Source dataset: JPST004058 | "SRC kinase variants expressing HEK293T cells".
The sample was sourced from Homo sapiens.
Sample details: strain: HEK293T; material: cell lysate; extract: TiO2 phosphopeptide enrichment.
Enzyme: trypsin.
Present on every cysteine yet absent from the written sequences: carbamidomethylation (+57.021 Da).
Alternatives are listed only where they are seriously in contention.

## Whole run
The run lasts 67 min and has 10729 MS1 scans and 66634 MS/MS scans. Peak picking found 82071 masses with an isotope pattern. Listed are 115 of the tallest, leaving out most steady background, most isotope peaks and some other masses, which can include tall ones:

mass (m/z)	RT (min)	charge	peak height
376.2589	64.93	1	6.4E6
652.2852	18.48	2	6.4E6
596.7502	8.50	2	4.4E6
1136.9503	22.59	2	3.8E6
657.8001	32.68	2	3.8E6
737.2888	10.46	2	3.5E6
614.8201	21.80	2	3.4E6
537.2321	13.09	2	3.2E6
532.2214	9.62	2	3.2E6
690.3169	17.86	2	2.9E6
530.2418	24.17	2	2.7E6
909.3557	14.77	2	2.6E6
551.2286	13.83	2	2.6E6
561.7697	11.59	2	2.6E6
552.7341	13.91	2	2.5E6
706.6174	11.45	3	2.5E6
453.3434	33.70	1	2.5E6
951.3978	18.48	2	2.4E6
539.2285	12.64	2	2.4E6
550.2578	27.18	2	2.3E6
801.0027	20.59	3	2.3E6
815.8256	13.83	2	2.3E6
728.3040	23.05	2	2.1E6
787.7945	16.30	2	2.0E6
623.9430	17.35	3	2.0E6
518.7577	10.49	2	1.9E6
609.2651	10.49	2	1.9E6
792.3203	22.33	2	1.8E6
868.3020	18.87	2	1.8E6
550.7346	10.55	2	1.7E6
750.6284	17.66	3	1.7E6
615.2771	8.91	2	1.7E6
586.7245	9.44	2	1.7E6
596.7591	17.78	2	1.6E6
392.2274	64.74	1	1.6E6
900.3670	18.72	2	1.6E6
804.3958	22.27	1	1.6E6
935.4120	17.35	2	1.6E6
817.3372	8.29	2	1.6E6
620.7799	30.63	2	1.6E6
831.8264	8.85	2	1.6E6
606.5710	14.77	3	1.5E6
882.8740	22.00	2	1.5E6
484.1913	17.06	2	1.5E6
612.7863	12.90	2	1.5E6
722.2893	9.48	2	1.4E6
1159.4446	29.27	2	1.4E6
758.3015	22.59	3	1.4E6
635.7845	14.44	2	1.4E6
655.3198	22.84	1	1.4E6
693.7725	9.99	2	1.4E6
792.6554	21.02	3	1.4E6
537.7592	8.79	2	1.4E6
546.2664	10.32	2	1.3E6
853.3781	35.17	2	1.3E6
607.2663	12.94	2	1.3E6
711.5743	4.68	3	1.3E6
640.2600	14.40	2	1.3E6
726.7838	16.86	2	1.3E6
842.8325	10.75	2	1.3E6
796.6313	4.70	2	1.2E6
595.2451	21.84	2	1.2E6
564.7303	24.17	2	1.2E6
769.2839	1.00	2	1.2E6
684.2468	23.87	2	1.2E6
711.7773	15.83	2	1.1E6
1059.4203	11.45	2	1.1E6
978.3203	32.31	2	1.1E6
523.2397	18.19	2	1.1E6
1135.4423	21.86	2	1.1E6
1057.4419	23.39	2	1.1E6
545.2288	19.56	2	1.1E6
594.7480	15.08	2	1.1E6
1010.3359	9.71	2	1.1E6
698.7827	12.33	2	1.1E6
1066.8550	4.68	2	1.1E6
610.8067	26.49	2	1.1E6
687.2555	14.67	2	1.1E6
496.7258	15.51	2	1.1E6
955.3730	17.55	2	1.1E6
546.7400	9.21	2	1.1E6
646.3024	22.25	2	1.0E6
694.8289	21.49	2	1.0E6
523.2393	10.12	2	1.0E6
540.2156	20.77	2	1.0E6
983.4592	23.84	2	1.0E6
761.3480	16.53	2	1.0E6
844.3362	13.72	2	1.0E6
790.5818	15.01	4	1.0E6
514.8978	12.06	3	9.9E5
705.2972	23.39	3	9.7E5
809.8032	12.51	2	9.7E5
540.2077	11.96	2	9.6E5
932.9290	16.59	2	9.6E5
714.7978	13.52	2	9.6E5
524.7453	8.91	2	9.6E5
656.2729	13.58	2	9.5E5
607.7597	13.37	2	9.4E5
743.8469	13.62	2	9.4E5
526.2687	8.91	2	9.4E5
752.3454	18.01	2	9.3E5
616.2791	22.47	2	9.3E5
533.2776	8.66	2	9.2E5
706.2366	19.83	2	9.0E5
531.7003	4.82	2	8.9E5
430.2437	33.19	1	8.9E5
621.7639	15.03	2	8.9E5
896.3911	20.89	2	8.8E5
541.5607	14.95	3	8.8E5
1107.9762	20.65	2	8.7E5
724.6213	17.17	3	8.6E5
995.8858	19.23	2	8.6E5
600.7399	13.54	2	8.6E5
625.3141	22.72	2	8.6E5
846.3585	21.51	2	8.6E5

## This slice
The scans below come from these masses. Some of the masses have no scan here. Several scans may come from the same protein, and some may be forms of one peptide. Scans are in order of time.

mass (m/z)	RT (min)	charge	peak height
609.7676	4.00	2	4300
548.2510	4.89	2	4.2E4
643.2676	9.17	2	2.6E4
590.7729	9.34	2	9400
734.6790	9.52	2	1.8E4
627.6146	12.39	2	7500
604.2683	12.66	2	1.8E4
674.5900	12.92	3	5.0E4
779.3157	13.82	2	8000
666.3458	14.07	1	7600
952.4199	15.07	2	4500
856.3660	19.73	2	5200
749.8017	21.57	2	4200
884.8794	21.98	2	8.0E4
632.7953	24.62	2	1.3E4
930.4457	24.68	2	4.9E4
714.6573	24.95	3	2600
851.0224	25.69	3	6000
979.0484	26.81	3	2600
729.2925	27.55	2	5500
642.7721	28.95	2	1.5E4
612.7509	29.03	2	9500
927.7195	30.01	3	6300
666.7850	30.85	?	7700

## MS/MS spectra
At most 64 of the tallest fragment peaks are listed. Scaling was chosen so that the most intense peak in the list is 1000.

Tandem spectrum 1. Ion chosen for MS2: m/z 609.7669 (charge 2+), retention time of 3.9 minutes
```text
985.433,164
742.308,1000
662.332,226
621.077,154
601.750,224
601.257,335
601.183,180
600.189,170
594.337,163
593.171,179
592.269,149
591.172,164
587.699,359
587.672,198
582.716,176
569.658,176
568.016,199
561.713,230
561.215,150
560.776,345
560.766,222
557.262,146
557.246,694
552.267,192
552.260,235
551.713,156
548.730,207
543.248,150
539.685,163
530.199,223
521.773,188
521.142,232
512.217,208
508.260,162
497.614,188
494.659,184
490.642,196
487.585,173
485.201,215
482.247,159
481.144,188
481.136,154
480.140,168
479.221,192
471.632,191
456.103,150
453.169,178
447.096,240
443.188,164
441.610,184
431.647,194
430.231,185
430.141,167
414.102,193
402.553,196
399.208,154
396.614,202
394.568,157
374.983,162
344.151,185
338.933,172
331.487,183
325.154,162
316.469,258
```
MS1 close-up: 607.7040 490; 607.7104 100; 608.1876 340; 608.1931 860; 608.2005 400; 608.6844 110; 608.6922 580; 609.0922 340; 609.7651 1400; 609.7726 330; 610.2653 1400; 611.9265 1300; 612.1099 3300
Fragment assignments: b4 at 482.247; b8 at 985.433; b9^2 +Q at 557.246; y3-H2O at 344.151; b6-H3PO4 at 662.332; b6-H2O at 742.308; b9-H3PO4^2 at 508.260; b9-NH3^2 at 548.730; precursor-H3PO4^2 at 560.776; precursor-NH3^2 at 601.257
Proposed peptide: TRHSPT(ph)PQQS 60% or TRHS(ph)PTPQQS 5%
The fragments leave the site open.
Source protein: Serine/arginine repetitive matrix protein 1 (SRRM1, Q8IYB3), if the peptide is right

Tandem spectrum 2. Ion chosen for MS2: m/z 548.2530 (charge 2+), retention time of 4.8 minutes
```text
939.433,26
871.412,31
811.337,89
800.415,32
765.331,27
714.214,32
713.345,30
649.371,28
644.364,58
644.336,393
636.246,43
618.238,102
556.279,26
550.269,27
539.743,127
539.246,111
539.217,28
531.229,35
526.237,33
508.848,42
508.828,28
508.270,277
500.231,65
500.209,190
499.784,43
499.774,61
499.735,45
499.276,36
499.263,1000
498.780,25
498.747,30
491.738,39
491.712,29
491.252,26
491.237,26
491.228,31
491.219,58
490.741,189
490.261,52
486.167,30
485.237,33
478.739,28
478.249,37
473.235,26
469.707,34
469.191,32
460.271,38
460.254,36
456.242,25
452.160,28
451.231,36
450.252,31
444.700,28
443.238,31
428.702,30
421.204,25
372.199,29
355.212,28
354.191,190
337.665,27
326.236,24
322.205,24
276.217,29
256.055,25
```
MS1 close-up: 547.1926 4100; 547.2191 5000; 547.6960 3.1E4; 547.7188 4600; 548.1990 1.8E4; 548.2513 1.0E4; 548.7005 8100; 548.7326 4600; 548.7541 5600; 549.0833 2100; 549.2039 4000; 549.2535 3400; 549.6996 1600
Fragment assignments: y4 at 460.254; y6 +PS at 644.336; y7 +S(ph) at 811.337; b3 +RQS(ph) at 452.160; b5 +PS at 636.246; y7-H3PO4 at 713.345; y8-H3PO4^2 at 421.204; b3-H3PO4 at 354.191; b5-H2O at 618.238; precursor-H3PO4^2 at 499.263; precursor-H2O^2 at 539.246; precursor-NH3^2 at 539.743
Proposed peptide: RQS(ph)PSPSTR 95%
Source protein: Serine/arginine repetitive matrix protein 1 (SRRM1, Q8IYB3)

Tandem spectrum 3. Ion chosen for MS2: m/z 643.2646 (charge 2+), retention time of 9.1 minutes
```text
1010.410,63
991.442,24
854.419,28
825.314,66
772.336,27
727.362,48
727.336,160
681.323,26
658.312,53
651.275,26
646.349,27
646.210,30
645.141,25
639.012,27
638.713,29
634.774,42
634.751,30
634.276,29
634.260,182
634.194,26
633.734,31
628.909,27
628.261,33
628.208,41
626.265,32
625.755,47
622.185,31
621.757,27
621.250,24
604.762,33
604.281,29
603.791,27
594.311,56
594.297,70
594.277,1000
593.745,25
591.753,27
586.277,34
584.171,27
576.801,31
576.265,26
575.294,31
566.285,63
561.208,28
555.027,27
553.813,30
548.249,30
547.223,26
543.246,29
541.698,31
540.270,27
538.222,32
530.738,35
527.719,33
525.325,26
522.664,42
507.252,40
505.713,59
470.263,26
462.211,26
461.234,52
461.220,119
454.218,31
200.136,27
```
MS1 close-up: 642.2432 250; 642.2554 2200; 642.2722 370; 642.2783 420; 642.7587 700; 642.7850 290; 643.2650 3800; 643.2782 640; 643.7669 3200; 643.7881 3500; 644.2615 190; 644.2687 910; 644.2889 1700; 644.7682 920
Fragment assignments: y4 at 461.220; y5 +S(ph) at 628.208; y8 +PRE at 1010.410; y8^2 at 505.713; b6 at 658.312; b7 +S(ph) at 825.314; b9^2 +PC at 541.698; y9-H3PO4^2 at 507.252; y9-H2O^2 at 547.223; b7-H3PO4 at 727.336; b10-H2O^2 at 561.208; precursor-H3PO4^2 at 594.277; precursor-H2O^2 at 634.260; precursor-NH3^2 at 634.751
Proposed peptide: SSTPRES(ph)PCGK 99%
Source protein: E3 SUMO-protein ligase RanBP2 (RANBP2, P49792) (or a close relative)

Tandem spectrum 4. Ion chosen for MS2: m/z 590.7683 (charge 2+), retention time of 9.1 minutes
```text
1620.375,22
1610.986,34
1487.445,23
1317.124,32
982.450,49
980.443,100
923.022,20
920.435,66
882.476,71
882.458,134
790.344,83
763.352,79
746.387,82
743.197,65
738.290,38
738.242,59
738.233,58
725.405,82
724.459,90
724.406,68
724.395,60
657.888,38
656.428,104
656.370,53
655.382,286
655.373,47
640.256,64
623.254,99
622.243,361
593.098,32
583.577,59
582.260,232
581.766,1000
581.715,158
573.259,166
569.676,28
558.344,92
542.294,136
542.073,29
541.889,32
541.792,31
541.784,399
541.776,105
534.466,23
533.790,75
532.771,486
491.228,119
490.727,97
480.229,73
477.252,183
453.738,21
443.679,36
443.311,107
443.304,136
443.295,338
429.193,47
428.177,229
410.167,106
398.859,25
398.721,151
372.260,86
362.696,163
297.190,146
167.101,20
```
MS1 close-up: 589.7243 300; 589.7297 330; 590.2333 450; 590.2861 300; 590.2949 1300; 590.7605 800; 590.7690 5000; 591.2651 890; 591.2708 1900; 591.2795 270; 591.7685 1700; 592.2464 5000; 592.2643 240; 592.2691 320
Fragment assignments: y4 at 443.295; y6 +PD at 655.373; y9 +SAS(ph) at 980.443; y9^2 at 490.727; b7 at 738.233; y7-H3PO4 at 724.395; y7-H3PO4^2 at 362.696; y9-H3PO4 at 882.476; y10-H3PO4^2 at 477.252; b5-H3PO4 at 428.177; b7-H3PO4 at 640.256; precursor-H3PO4^2 at 541.776; precursor-H2O^2 at 581.766; precursor-NH3^2 at 582.260; internal PAK at 297.190; y9^2 13C at 491.228
Proposed peptide: EASAS(ph)PDPAKK 95%
Source protein: Zinc finger and BTB domain-containing protein 40 (ZBTB40, Q9NUA8)

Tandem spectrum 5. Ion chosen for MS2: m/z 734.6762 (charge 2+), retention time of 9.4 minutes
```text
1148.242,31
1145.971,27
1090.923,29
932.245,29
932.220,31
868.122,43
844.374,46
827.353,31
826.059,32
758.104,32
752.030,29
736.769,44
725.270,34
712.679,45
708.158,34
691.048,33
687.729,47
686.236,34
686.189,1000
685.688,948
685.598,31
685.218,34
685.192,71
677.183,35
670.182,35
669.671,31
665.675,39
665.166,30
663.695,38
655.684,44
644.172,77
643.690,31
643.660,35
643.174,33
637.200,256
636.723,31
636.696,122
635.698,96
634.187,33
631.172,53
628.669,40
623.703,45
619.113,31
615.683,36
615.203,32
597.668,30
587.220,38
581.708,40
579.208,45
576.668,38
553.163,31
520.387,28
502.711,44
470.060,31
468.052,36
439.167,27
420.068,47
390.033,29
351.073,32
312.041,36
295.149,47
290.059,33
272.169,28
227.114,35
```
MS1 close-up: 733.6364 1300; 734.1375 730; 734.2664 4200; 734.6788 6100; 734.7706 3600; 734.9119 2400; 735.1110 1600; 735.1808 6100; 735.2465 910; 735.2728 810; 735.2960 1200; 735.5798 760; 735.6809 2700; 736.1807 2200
Fragment assignments: -
Proposed peptide: no peptide assigned

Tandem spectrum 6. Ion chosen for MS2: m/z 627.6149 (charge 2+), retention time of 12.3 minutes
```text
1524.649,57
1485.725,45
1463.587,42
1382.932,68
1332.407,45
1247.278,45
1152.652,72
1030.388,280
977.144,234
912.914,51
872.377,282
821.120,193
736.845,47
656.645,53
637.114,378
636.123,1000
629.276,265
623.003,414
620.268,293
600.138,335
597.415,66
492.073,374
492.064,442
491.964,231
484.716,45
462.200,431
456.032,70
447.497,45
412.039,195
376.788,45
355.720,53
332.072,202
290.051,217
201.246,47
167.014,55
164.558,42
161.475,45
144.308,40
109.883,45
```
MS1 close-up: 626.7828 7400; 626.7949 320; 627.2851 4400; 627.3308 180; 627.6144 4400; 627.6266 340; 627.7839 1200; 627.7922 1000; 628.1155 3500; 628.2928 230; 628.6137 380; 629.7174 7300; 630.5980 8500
Fragment assignments: -
Proposed peptide: unknown

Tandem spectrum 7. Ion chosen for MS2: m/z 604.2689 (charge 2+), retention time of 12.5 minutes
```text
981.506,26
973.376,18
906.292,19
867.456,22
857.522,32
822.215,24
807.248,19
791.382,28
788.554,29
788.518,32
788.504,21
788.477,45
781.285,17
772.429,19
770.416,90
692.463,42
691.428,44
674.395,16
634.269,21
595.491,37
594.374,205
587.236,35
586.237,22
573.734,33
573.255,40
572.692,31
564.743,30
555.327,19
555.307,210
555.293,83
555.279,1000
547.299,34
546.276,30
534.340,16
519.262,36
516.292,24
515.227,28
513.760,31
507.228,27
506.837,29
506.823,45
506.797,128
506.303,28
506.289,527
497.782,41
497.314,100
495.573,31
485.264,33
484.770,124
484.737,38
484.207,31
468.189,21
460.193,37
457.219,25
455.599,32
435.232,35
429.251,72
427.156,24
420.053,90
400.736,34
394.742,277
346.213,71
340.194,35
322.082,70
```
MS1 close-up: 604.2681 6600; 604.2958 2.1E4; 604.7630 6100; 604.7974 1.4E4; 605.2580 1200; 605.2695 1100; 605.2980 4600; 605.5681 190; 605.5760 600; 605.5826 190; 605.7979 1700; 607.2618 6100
Fragment assignments: y4 at 497.314; y5 +P at 594.374; y6 +P at 691.428; y6^2 at 346.213; y7 +P at 788.477; y7^2 at 394.742; y9^2 +AS(ph) at 513.760; b3 +T(ph)AS(ph) at 420.053; y6-NH3 at 674.395; y8-H3PO4^2 at 429.251; b3-H3PO4 at 322.082; precursor-H3PO4^2 at 555.279
Proposed peptide: T(ph)AS(ph)PPPPPKR 99%
Source protein: Serine/arginine repetitive matrix protein 1 (SRRM1, Q8IYB3)

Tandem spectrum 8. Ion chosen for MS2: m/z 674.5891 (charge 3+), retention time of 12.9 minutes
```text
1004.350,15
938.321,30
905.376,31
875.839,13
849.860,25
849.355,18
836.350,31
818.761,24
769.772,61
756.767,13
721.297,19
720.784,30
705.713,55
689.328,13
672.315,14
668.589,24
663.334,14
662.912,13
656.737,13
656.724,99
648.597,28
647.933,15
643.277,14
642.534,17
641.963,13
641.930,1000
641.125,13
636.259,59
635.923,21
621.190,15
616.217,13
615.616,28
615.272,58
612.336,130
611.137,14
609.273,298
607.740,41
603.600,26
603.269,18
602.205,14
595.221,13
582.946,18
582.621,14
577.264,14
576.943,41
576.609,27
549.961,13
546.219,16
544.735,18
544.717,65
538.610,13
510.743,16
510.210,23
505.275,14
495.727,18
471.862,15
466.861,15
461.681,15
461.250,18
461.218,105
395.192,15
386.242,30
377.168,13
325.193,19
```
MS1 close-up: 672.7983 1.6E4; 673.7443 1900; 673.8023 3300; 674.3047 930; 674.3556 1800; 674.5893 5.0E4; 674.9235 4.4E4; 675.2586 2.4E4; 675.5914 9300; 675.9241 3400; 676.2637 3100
Fragment assignments: y4 at 386.242; y6 +PE at 612.336; y8 +GS(ph) at 836.350; y11^2 +SVS(ph) at 595.221; b8^2 at 510.210; b11^2 +S(ph)GS(ph) at 705.713; b13^2 +PE at 818.761; b16^2 +PAA at 938.321; y9-H3PO4 at 905.376; b3-H3PO4 at 325.193; b8-H3PO4^2 at 461.218; b9-H3PO4^2 at 544.717; b11-H3PO4^2 at 656.724; b13-H3PO4^2 at 769.772; precursor-H3PO4^3 at 641.930; precursor-H2O^3 at 668.589; internal PEPA at 395.192
Proposed peptide: RVS(ph)S(ph)SRSVS(ph)GS(ph)PEPAAK 25% or RVS(ph)SSRS(ph)VS(ph)GS(ph)PEPAAK 20% or RVS(ph)SS(ph)RSVS(ph)GS(ph)PEPAAK 15% or RVSS(ph)SRS(ph)VS(ph)GS(ph)PEPAAK 10%
The fragments leave the site open.
Source protein: Serine/arginine repetitive matrix protein 1 (SRRM1, Q8IYB3), if the peptide is right

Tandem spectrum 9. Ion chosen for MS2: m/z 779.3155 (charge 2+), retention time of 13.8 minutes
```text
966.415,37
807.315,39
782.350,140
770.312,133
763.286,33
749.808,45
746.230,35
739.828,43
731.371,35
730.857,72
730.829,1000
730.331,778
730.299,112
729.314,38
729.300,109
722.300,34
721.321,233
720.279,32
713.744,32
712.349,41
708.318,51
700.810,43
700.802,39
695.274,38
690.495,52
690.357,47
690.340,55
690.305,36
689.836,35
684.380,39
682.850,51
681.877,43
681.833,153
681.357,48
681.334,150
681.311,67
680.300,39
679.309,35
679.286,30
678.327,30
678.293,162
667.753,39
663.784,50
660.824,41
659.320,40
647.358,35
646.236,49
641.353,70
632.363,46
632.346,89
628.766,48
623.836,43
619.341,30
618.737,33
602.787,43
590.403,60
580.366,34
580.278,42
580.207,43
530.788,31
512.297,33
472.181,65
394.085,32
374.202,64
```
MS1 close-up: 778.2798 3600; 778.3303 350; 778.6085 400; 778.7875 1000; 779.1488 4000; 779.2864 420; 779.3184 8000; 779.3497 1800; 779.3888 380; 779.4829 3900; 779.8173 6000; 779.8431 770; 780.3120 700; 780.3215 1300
Fragment assignments: y4 at 472.181; y7 +PGR at 782.350; y4-H3PO4 at 374.202; y7-H3PO4 at 684.380; b6-H3PO4 at 678.293; b11-H3PO4^2 at 628.766; precursor-H3PO4^2 at 730.331; precursor-H2O^2 at 770.312; precursor-H3PO4^2 13C at 730.829
Proposed peptide: S(ph)RVSVS(ph)PGRTS(ph)GK 45% or S(ph)RVSVS(ph)PGRT(ph)SGK 10% or SRVS(ph)VS(ph)PGRTS(ph)GK 10%
The fragments leave the site open.
Source protein: Serine/arginine repetitive matrix protein 1 (SRRM1, Q8IYB3), if the peptide is right

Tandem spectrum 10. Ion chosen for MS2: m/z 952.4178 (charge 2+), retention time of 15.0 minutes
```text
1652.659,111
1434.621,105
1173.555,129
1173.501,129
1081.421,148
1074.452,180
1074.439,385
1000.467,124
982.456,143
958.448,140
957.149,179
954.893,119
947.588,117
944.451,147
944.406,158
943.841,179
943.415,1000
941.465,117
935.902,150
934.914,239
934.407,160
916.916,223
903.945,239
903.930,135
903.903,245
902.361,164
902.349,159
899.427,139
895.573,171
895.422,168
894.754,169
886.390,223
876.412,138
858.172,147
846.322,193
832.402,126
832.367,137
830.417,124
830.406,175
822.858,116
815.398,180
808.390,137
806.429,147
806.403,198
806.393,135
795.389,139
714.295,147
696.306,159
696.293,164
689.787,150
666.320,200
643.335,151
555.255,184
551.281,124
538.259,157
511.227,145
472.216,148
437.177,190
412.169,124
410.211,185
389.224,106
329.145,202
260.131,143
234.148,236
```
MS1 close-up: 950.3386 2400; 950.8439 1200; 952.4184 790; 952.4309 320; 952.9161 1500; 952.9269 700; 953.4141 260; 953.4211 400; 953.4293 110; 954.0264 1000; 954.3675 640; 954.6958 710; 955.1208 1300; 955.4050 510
Fragment assignments: y2 +SK at 234.148; y8 at 806.393; y10 +ST(ph) at 1074.439; y11 +V at 1173.501; b4 at 472.216; b8 at 830.406; y11-H3PO4^2 at 538.259; y16-NH3^2 at 822.858; b5-H2O at 555.255; b7-NH3 at 714.295; b9-H2O at 899.427; b10-H3PO4 at 1000.467; b10-NH3 at 1081.421; b16-H2O at 1652.659; precursor-H2O^2 at 943.415
Proposed peptide: QNQTTSAVST(ph)PASSETSK 50% or QNQTTSAVS(ph)TPASSETSK 40%
The fragments leave the site open.
Source protein: E3 SUMO-protein ligase RanBP2 (RANBP2, P49792)

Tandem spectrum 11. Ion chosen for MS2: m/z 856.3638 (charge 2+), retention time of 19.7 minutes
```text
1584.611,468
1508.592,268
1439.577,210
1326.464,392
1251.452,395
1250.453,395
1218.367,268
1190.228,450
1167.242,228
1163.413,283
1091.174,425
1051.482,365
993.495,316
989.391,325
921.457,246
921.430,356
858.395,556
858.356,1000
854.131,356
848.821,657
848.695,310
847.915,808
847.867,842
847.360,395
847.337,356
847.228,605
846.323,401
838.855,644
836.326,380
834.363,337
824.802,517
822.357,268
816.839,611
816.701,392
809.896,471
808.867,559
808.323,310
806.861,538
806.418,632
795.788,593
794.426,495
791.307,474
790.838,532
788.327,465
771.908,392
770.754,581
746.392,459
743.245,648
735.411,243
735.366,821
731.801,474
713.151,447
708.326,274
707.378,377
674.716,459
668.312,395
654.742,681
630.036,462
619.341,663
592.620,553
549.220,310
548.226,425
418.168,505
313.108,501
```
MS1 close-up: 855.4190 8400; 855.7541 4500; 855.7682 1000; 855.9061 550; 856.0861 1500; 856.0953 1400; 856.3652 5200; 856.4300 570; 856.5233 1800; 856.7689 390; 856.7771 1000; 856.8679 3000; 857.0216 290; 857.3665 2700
Fragment assignments: y11 at 1163.413; y12 +S at 1250.453; b7 at 735.366; b9 +GE at 921.430; b14 at 1508.592; precursor-H2O^2 at 847.360; y12 13C at 1251.452
Proposed peptide: KFSVSGEGEGDATY(ph)GK 80%
Source protein: Green fluorescent protein (GFP, P42212, Aequorea victoria), if the peptide is right

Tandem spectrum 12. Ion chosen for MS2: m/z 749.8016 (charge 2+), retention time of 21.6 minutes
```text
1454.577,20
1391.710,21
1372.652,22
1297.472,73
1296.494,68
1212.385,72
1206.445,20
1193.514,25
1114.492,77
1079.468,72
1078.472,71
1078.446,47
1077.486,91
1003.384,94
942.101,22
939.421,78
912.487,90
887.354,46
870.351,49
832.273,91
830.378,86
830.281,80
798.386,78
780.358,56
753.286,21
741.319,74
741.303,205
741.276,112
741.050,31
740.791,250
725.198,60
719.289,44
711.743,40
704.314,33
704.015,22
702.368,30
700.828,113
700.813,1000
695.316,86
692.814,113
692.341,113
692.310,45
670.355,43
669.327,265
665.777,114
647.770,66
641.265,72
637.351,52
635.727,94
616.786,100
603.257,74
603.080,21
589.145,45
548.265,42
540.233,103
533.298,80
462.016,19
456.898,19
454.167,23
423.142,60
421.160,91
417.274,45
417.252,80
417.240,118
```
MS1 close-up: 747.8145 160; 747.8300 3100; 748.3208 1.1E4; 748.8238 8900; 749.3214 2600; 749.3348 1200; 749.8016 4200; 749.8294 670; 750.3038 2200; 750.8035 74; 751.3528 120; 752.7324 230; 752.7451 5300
Fragment assignments: y3 +ELR at 417.240; y5 +HD at 669.327; y6 +E at 798.386; y8 +S(ph)L at 1078.446; y10^2 +HD at 665.777; b7 at 830.281; y6-H2O at 780.358; y9-H3PO4^2 at 548.265; y10-H3PO4^2 at 616.786; b6-H3PO4 at 603.257; precursor-H3PO4^2 at 700.813; precursor-H2O^2 at 740.791; precursor-NH3^2 at 741.276
Proposed peptide: (pyro)-QGHDS(ph)LEHDELR 99%
Source protein: Transcription initiation factor TFIID subunit 7 (TAF7, Q15545)

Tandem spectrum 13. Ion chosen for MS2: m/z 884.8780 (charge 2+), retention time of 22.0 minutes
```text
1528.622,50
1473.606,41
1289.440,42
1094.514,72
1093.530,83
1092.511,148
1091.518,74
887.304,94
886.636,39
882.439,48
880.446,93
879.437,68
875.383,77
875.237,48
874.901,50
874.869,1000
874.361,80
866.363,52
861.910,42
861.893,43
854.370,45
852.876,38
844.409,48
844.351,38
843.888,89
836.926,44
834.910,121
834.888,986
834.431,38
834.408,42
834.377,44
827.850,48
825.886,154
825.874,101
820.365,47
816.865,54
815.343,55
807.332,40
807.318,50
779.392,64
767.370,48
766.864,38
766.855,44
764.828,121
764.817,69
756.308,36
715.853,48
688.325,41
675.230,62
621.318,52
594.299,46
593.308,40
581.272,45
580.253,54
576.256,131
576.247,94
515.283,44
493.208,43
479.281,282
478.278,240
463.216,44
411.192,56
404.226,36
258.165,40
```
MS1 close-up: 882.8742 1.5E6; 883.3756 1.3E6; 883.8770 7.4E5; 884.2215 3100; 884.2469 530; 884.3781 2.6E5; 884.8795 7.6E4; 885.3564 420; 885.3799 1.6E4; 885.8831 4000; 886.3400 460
Fragment assignments: y7 at 880.446; y9 +PD at 1092.511
Proposed peptide: KHES(ph)DPDERDYGLK 25%
Source protein: Transient receptor potential cation channel subfamily M member 3 (TRPM3, Q9HCF6), if the peptide is right

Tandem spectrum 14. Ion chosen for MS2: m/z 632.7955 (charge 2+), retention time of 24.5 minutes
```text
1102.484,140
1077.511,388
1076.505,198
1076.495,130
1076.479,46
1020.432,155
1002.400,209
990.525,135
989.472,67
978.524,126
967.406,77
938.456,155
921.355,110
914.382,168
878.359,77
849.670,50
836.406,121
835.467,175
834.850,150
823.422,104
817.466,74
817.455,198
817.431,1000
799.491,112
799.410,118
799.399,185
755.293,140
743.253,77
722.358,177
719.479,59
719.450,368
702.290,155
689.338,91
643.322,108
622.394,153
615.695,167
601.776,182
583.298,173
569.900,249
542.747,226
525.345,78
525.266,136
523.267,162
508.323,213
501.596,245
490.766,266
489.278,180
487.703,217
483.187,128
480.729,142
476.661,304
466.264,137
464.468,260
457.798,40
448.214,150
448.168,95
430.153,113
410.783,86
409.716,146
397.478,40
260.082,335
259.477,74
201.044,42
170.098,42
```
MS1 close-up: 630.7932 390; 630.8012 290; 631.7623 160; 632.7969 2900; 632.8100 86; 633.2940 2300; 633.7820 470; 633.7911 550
Fragment assignments: y7 at 817.431; y9 +GD at 989.472; y10 +S at 1076.505; b5 at 448.168; y5-H3PO4 at 525.345; y6-H3PO4 at 622.394; y7-H3PO4 at 719.450; y7-H2O at 799.410; y10-H3PO4 at 978.524; b5-H2O at 430.153
Proposed peptide: TSSGDPPS(ph)PLVK 90%
Source protein: Cell division cycle-associated protein 3 (CDCA3, Q99618)

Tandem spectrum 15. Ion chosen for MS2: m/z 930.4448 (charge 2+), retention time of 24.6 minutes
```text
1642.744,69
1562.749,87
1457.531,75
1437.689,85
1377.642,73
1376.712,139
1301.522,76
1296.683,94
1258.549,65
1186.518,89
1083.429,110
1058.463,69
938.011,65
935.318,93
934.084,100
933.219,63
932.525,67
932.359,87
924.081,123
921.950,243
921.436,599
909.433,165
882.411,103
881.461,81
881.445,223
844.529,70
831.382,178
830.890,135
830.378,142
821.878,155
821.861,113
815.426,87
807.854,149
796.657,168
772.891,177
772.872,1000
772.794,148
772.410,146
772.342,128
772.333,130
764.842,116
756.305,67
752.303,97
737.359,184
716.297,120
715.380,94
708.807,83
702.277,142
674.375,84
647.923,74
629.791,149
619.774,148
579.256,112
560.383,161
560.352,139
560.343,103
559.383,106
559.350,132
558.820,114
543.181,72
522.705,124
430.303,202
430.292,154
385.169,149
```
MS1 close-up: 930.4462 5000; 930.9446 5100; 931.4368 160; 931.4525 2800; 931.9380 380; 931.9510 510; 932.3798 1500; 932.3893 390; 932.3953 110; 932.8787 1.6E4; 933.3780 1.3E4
Fragment assignments: y4 at 430.303; y5 +E at 559.350; y6 +D at 674.375; y12^2 at 737.359; y13^2 +A at 772.872; y14^2 +D at 830.378; b10 at 1186.518; b11 +D at 1301.522; b13^2 +EL at 772.333; b14 +V at 1642.744; b14^2 at 821.878; y10-NH3 at 1258.549; y10-NH3^2 at 629.791; precursor-H3PO4^2 at 881.461; precursor-H2O^2 at 921.436
Proposed peptide: VTDAPTY(ph)TTRDELVAK 85%
Source protein: CDKN2A-interacting protein (CDKN2AIP, Q9NXV6)

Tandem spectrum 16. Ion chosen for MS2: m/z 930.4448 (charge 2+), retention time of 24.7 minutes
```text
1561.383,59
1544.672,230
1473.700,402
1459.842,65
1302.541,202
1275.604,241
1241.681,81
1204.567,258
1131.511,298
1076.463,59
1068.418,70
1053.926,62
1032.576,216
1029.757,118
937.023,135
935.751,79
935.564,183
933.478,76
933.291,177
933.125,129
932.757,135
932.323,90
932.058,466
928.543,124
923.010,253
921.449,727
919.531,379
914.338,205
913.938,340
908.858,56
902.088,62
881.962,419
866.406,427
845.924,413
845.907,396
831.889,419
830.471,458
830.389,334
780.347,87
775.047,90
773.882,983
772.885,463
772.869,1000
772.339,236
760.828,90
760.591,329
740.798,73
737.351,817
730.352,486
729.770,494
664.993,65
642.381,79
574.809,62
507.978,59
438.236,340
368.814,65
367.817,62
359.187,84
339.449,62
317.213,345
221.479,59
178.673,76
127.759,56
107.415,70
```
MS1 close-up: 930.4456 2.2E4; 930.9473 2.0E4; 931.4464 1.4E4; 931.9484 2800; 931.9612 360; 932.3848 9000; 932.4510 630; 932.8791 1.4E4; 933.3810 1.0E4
The same precursor as scan 15 and at about the same time. Shared peaks include that scan's b13^2, y12^2, y13^2 and y14^2.
Fragment assignments: y3 +VAK at 317.213; y7 at 830.471; y9 +TT at 1032.576; y10 +Y(ph) at 1275.604; y12 +PT at 1473.700; y12^2 at 737.351; y13^2 +A at 772.869; y14^2 +D at 830.389; b13^2 at 772.339; precursor-H2O^2 at 921.449
Proposed peptide: VTDAPTY(ph)TTRDELVAK 90%
Source protein: CDKN2A-interacting protein (CDKN2AIP, Q9NXV6)

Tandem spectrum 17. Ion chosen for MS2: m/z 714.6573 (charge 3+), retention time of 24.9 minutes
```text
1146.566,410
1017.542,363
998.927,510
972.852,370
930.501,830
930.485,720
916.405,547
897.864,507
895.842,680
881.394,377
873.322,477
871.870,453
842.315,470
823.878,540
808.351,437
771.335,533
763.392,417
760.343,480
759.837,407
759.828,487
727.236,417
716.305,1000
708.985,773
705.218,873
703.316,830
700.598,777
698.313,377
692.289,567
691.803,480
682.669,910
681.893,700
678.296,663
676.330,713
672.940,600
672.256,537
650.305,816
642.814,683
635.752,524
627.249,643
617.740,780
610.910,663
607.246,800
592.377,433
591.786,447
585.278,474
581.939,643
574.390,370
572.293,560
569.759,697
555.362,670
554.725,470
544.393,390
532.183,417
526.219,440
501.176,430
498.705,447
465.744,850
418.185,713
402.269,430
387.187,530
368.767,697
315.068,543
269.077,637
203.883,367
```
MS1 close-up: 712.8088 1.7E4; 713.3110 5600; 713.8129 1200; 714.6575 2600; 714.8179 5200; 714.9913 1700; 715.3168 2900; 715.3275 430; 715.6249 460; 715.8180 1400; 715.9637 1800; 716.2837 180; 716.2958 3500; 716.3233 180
Fragment assignments: y4 at 402.269; y9 at 930.485; y9^2 at 465.744; y11 +ES at 1146.566; b7 at 881.394; b8^2 +D at 498.705; b12^2 at 691.803; y18-NH3^2 at 998.927; b12-H3PO4^2 at 642.814; b16-NH3^2 at 897.864; precursor-NH3^3 at 708.985
Proposed peptide: KELS(ph)QNTDESGLNDEAIAK 75% or KELSQNT(ph)DESGLNDEAIAK 10%
The fragments leave the site open.
Source protein: Replication factor C subunit 1 (RFC1, P35251)

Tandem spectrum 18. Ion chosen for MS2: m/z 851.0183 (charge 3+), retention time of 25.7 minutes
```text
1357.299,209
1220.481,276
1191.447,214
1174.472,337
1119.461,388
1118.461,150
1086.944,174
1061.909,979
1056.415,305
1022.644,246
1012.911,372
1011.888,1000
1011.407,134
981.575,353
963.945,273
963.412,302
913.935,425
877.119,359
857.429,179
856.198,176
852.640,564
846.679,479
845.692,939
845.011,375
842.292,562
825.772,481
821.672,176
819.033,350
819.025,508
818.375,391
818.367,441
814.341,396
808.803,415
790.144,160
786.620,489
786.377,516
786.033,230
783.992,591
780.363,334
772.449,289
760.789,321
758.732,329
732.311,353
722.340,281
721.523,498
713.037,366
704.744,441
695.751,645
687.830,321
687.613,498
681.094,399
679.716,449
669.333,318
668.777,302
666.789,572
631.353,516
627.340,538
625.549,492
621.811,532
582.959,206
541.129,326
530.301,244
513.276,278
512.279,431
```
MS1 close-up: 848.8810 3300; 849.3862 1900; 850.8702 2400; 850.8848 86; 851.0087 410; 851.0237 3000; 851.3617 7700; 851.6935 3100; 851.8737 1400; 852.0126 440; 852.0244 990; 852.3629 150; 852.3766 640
Fragment assignments: y9 at 1191.447; y17^2 at 1061.909; y18^2 +I at 1118.461; b19^2 at 1174.472; y17-H3PO4^2 at 1012.911; b5-H3PO4 at 512.279; b13-H3PO4^2 at 722.340; precursor-H3PO4^3 at 818.367; precursor-H2O^3 at 845.011
Proposed peptide: DSLIT(ph)PHVSRSST(ph)PRES(ph)PCGK 15% or DSLIT(ph)PHVS(ph)RSSTPRES(ph)PCGK 10% or DSLIT(ph)PHVSRS(ph)STPRES(ph)PCGK 5% or DSLIT(ph)PHVSRSS(ph)TPRES(ph)PCGK 5%
The fragments leave the site open.
Source protein: E3 SUMO-protein ligase RanBP2 (RANBP2, P49792) (or a close relative), if the peptide is right

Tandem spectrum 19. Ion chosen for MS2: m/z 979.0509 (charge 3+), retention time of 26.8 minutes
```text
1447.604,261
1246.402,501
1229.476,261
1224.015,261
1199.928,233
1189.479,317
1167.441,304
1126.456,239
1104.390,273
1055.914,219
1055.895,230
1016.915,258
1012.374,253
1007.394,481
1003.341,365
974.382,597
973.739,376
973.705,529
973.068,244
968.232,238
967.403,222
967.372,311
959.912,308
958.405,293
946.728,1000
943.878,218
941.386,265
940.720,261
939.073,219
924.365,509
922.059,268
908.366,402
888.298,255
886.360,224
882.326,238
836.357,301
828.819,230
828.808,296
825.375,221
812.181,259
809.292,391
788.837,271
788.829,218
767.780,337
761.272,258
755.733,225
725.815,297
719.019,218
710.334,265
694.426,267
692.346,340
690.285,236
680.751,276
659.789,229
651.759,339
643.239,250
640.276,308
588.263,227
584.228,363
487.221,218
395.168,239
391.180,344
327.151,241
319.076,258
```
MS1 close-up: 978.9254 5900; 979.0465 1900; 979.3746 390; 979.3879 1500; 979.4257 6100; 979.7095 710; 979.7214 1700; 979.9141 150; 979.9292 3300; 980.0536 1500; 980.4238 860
Fragment assignments: y3 +DEK at 391.180; y7 at 888.298; y8 +D at 1003.341; y10 +NE at 1246.402; y13^2 +EEL at 809.292; y16^2 +EYN at 1012.374; y17^2 +S at 1055.895; b7 at 710.334; b8 +D at 825.375; b12^2 at 659.789; b13 +E at 1447.604; b14^2 +E at 788.829; b21^2 at 1189.479; y5-H3PO4 at 588.263; y18-H2O^2 at 1104.390; b4-H2O at 395.168; b7-H2O at 692.346; b15-H2O^2 at 836.357; b17-NH3^2 at 958.405; b22-H3PO4^2 at 1224.015
Proposed peptide: HSTSPSLDSEYNEELNEDDSQS(ph)DEK 70% or HSTSPSLDSEYNEELNEDDS(ph)QSDEK 30%
The fragments leave the site open.
Source protein: Replication factor C subunit 1 (RFC1, P35251)

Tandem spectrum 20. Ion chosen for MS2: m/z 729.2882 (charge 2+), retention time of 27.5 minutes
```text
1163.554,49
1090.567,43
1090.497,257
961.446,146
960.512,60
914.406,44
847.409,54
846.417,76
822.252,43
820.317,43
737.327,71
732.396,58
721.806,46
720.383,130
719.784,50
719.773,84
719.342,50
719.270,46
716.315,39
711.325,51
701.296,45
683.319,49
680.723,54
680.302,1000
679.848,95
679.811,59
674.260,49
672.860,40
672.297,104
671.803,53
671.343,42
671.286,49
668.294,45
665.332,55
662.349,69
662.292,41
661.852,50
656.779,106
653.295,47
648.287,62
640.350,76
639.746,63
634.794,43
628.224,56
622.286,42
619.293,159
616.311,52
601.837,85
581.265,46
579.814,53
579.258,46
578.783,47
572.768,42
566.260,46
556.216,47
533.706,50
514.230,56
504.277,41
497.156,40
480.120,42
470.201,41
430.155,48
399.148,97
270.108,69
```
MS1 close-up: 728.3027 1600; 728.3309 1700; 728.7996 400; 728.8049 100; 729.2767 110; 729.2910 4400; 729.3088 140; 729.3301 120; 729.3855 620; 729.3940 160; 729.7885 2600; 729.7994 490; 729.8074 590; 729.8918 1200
Fragment assignments: y5 at 619.293; y7 +NL at 846.417; y8 +D at 961.446; y9 +E at 1090.497; y10^2 +A at 581.265; b3-H3PO4 at 270.108; b4-H3PO4 at 399.148; b6-H3PO4 at 628.224; b7-NH3 at 822.252; precursor-H3PO4^2 at 680.302; internal AEDN at 430.155
Proposed peptide: S(ph)EAEDNLDDLEK 99%
Source protein: Serine/arginine repetitive matrix protein 1 (SRRM1, Q8IYB3)

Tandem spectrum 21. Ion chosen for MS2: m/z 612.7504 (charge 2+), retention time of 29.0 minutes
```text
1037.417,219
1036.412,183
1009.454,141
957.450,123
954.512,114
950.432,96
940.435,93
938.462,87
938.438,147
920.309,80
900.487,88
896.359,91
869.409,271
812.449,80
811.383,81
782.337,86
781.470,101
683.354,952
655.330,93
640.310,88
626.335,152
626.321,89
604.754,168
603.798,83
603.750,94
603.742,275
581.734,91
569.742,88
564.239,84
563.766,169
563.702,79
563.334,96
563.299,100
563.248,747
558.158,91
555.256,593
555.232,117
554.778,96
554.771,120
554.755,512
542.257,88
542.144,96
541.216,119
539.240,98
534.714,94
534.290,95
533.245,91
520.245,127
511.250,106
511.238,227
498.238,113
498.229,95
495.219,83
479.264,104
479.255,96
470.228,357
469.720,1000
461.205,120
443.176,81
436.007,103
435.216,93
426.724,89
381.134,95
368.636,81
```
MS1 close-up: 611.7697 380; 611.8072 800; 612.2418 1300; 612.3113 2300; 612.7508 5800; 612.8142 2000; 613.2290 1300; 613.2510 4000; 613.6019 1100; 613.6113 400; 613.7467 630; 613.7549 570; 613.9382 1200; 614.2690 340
Fragment assignments: y4 at 479.264; y5 +F at 626.335; y6 +G at 683.354; y8 +GE at 869.409; y8^2 at 435.216; y9 +S(ph) at 1036.412; b5 at 542.144; y9-H3PO4 at 938.438; y9-H3PO4^2 at 469.720; y10-H3PO4^2 at 520.245; precursor-H3PO4^2 at 563.766; precursor-H2O^2 at 603.742; y9 13C at 1037.417
Proposed peptide: STS(ph)GEGFQFGK 98%
Source protein: E3 SUMO-protein ligase RanBP2 (RANBP2, P49792) (or a close relative)

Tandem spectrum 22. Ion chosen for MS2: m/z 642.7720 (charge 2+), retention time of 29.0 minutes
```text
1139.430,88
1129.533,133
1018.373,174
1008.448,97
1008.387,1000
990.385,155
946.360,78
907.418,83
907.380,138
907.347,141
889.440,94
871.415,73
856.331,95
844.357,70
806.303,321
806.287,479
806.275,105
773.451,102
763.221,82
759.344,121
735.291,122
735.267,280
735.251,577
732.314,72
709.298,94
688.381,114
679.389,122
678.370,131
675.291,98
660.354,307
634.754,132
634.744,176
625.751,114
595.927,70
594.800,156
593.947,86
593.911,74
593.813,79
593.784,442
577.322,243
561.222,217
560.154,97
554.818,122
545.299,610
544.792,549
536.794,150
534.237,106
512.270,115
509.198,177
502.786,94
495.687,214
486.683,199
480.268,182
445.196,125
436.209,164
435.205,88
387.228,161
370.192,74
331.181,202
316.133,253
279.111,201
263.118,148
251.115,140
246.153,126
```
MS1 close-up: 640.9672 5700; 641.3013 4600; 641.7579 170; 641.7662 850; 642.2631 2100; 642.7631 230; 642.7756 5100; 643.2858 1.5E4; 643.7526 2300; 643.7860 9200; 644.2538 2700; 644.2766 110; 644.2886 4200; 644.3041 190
Fragment assignments: y5 at 675.291; y7 +IT at 889.440; b4 at 509.198; b7 +TPH at 844.357; y4-H3PO4 at 480.268; y4-NH3 at 561.222; y5-H3PO4 at 577.322; y6-H3PO4 at 678.370; y7-H2O at 871.415; y7-H2O^2 at 436.209; b5-H3PO4 at 512.270; precursor-H3PO4^2 at 593.784
Proposed peptide: DS(ph)LITPHVS(ph)R 95%
Source protein: E3 SUMO-protein ligase RanBP2 (RANBP2, P49792) (or a close relative)

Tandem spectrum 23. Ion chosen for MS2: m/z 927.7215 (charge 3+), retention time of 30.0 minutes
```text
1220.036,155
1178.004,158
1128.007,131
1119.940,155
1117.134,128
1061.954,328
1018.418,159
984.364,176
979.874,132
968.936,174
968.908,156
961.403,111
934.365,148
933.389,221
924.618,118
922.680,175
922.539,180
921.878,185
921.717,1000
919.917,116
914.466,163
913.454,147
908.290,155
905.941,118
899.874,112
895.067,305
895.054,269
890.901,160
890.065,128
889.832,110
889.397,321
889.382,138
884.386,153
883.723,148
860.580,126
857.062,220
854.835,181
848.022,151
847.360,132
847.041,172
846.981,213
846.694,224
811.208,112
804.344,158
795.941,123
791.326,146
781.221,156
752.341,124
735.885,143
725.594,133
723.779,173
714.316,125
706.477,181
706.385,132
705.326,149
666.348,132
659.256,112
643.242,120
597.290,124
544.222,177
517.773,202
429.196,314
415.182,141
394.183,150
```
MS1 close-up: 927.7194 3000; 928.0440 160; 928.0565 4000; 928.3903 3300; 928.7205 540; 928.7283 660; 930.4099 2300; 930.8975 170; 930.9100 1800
Fragment assignments: y9^2 at 517.773; y12^2 +HAS(ph) at 705.326; y17^2 at 968.908; y18^2 +V at 1018.418; y19^2 +S at 1061.954; b4 at 429.196; b5 +D at 544.222; b6 +D at 659.256; y17-H3PO4^2 at 919.917; y21-H3PO4^2 at 1128.007; y23-H3PO4^2 at 1220.036; precursor-H3PO4^3 at 895.054; precursor-H2O^3 at 921.717; internal DALD at 415.182
Proposed peptide: EDALDDSVS(ph)SSSVHAS(ph)PLASS(ph)PVRK 15% or EDALDDSVSSSS(ph)VHAS(ph)PLASS(ph)PVRK 15% or EDALDDSVSS(ph)SSVHAS(ph)PLASS(ph)PVRK 10% or EDALDDSVSSS(ph)SVHAS(ph)PLASS(ph)PVRK 10%
The fragments leave the site open.
Source protein: E3 SUMO-protein ligase RanBP2 (RANBP2, P49792) (or a close relative), if the peptide is right

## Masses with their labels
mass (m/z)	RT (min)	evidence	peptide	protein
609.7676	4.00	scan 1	TRHSPT(ph)PQQS (uncertain)	SRRM1, if the peptide is right
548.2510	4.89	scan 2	RQS(ph)PSPSTR	SRRM1
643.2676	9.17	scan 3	SSTPRES(ph)PCGK	RANBP2 (or a close relative)
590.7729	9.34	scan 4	EASAS(ph)PDPAKK	ZBTB40
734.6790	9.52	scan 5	unlabelled	-
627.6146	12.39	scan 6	unlabelled	-
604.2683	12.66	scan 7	T(ph)AS(ph)PPPPPKR	SRRM1
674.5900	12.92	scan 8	RVS(ph)S(ph)SRSVS(ph)GS(ph)PEPAAK (only a guess)	SRRM1, if the peptide is right
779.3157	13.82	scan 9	S(ph)RVSVS(ph)PGRTS(ph)GK (only a guess)	SRRM1, if the peptide is right
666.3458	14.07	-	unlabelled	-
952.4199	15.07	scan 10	QNQTTSAVST(ph)PASSETSK (site uncertain)	RANBP2
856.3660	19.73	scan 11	KFSVSGEGEGDATY(ph)GK (uncertain)	GFP, if the peptide is right
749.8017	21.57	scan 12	(pyro)-QGHDS(ph)LEHDELR	TAF7
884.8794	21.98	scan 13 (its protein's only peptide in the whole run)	KHES(ph)DPDERDYGLK (only a guess)	TRPM3, if the peptide is right (rests on one peptide)
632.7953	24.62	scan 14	TSSGDPPS(ph)PLVK	CDCA3
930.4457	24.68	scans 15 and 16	VTDAPTY(ph)TTRDELVAK	CDKN2AIP
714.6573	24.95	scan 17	KELS(ph)QNTDESGLNDEAIAK (site uncertain)	RFC1
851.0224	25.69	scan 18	DSLIT(ph)PHVSRSST(ph)PRES(ph)PCGK (only a guess)	RANBP2 (or a close relative), if the peptide is right
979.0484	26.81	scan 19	HSTSPSLDSEYNEELNEDDSQS(ph)DEK (site uncertain)	RFC1
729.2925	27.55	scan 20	S(ph)EAEDNLDDLEK	SRRM1
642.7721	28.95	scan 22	DS(ph)LITPHVS(ph)R	RANBP2 (or a close relative)
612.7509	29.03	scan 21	STS(ph)GEGFQFGK	RANBP2 (or a close relative)
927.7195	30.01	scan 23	EDALDDSVS(ph)SSSVHAS(ph)PLASS(ph)PVRK (only a guess)	RANBP2 (or a close relative), if the peptide is right
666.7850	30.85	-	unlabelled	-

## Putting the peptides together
- Scans 2, 7 and 20: 3 peptides of Serine/arginine repetitive matrix protein 1 (SRRM1, Q8IYB3). These scans cover residues 614-623, 711-719 and 874-885 of its 904 residues. Scans 1, 8 and 9 may belong here too.
- Scans 3, 10, 21 and 22: 4 peptides of E3 SUMO-protein ligase RanBP2 (RANBP2, P49792). These scans cover residues 1635-1652, 1953-1963 and 2446-2466 of its 3224 residues. 3 of the peptides could also come from a close relative. Scans 18 and 23 may belong here too.
- Scans 17 and 19: 2 peptides of Replication factor C subunit 1 (RFC1, P35251). These scans cover residues 187-205 and 1085-1109 of its 1148 residues.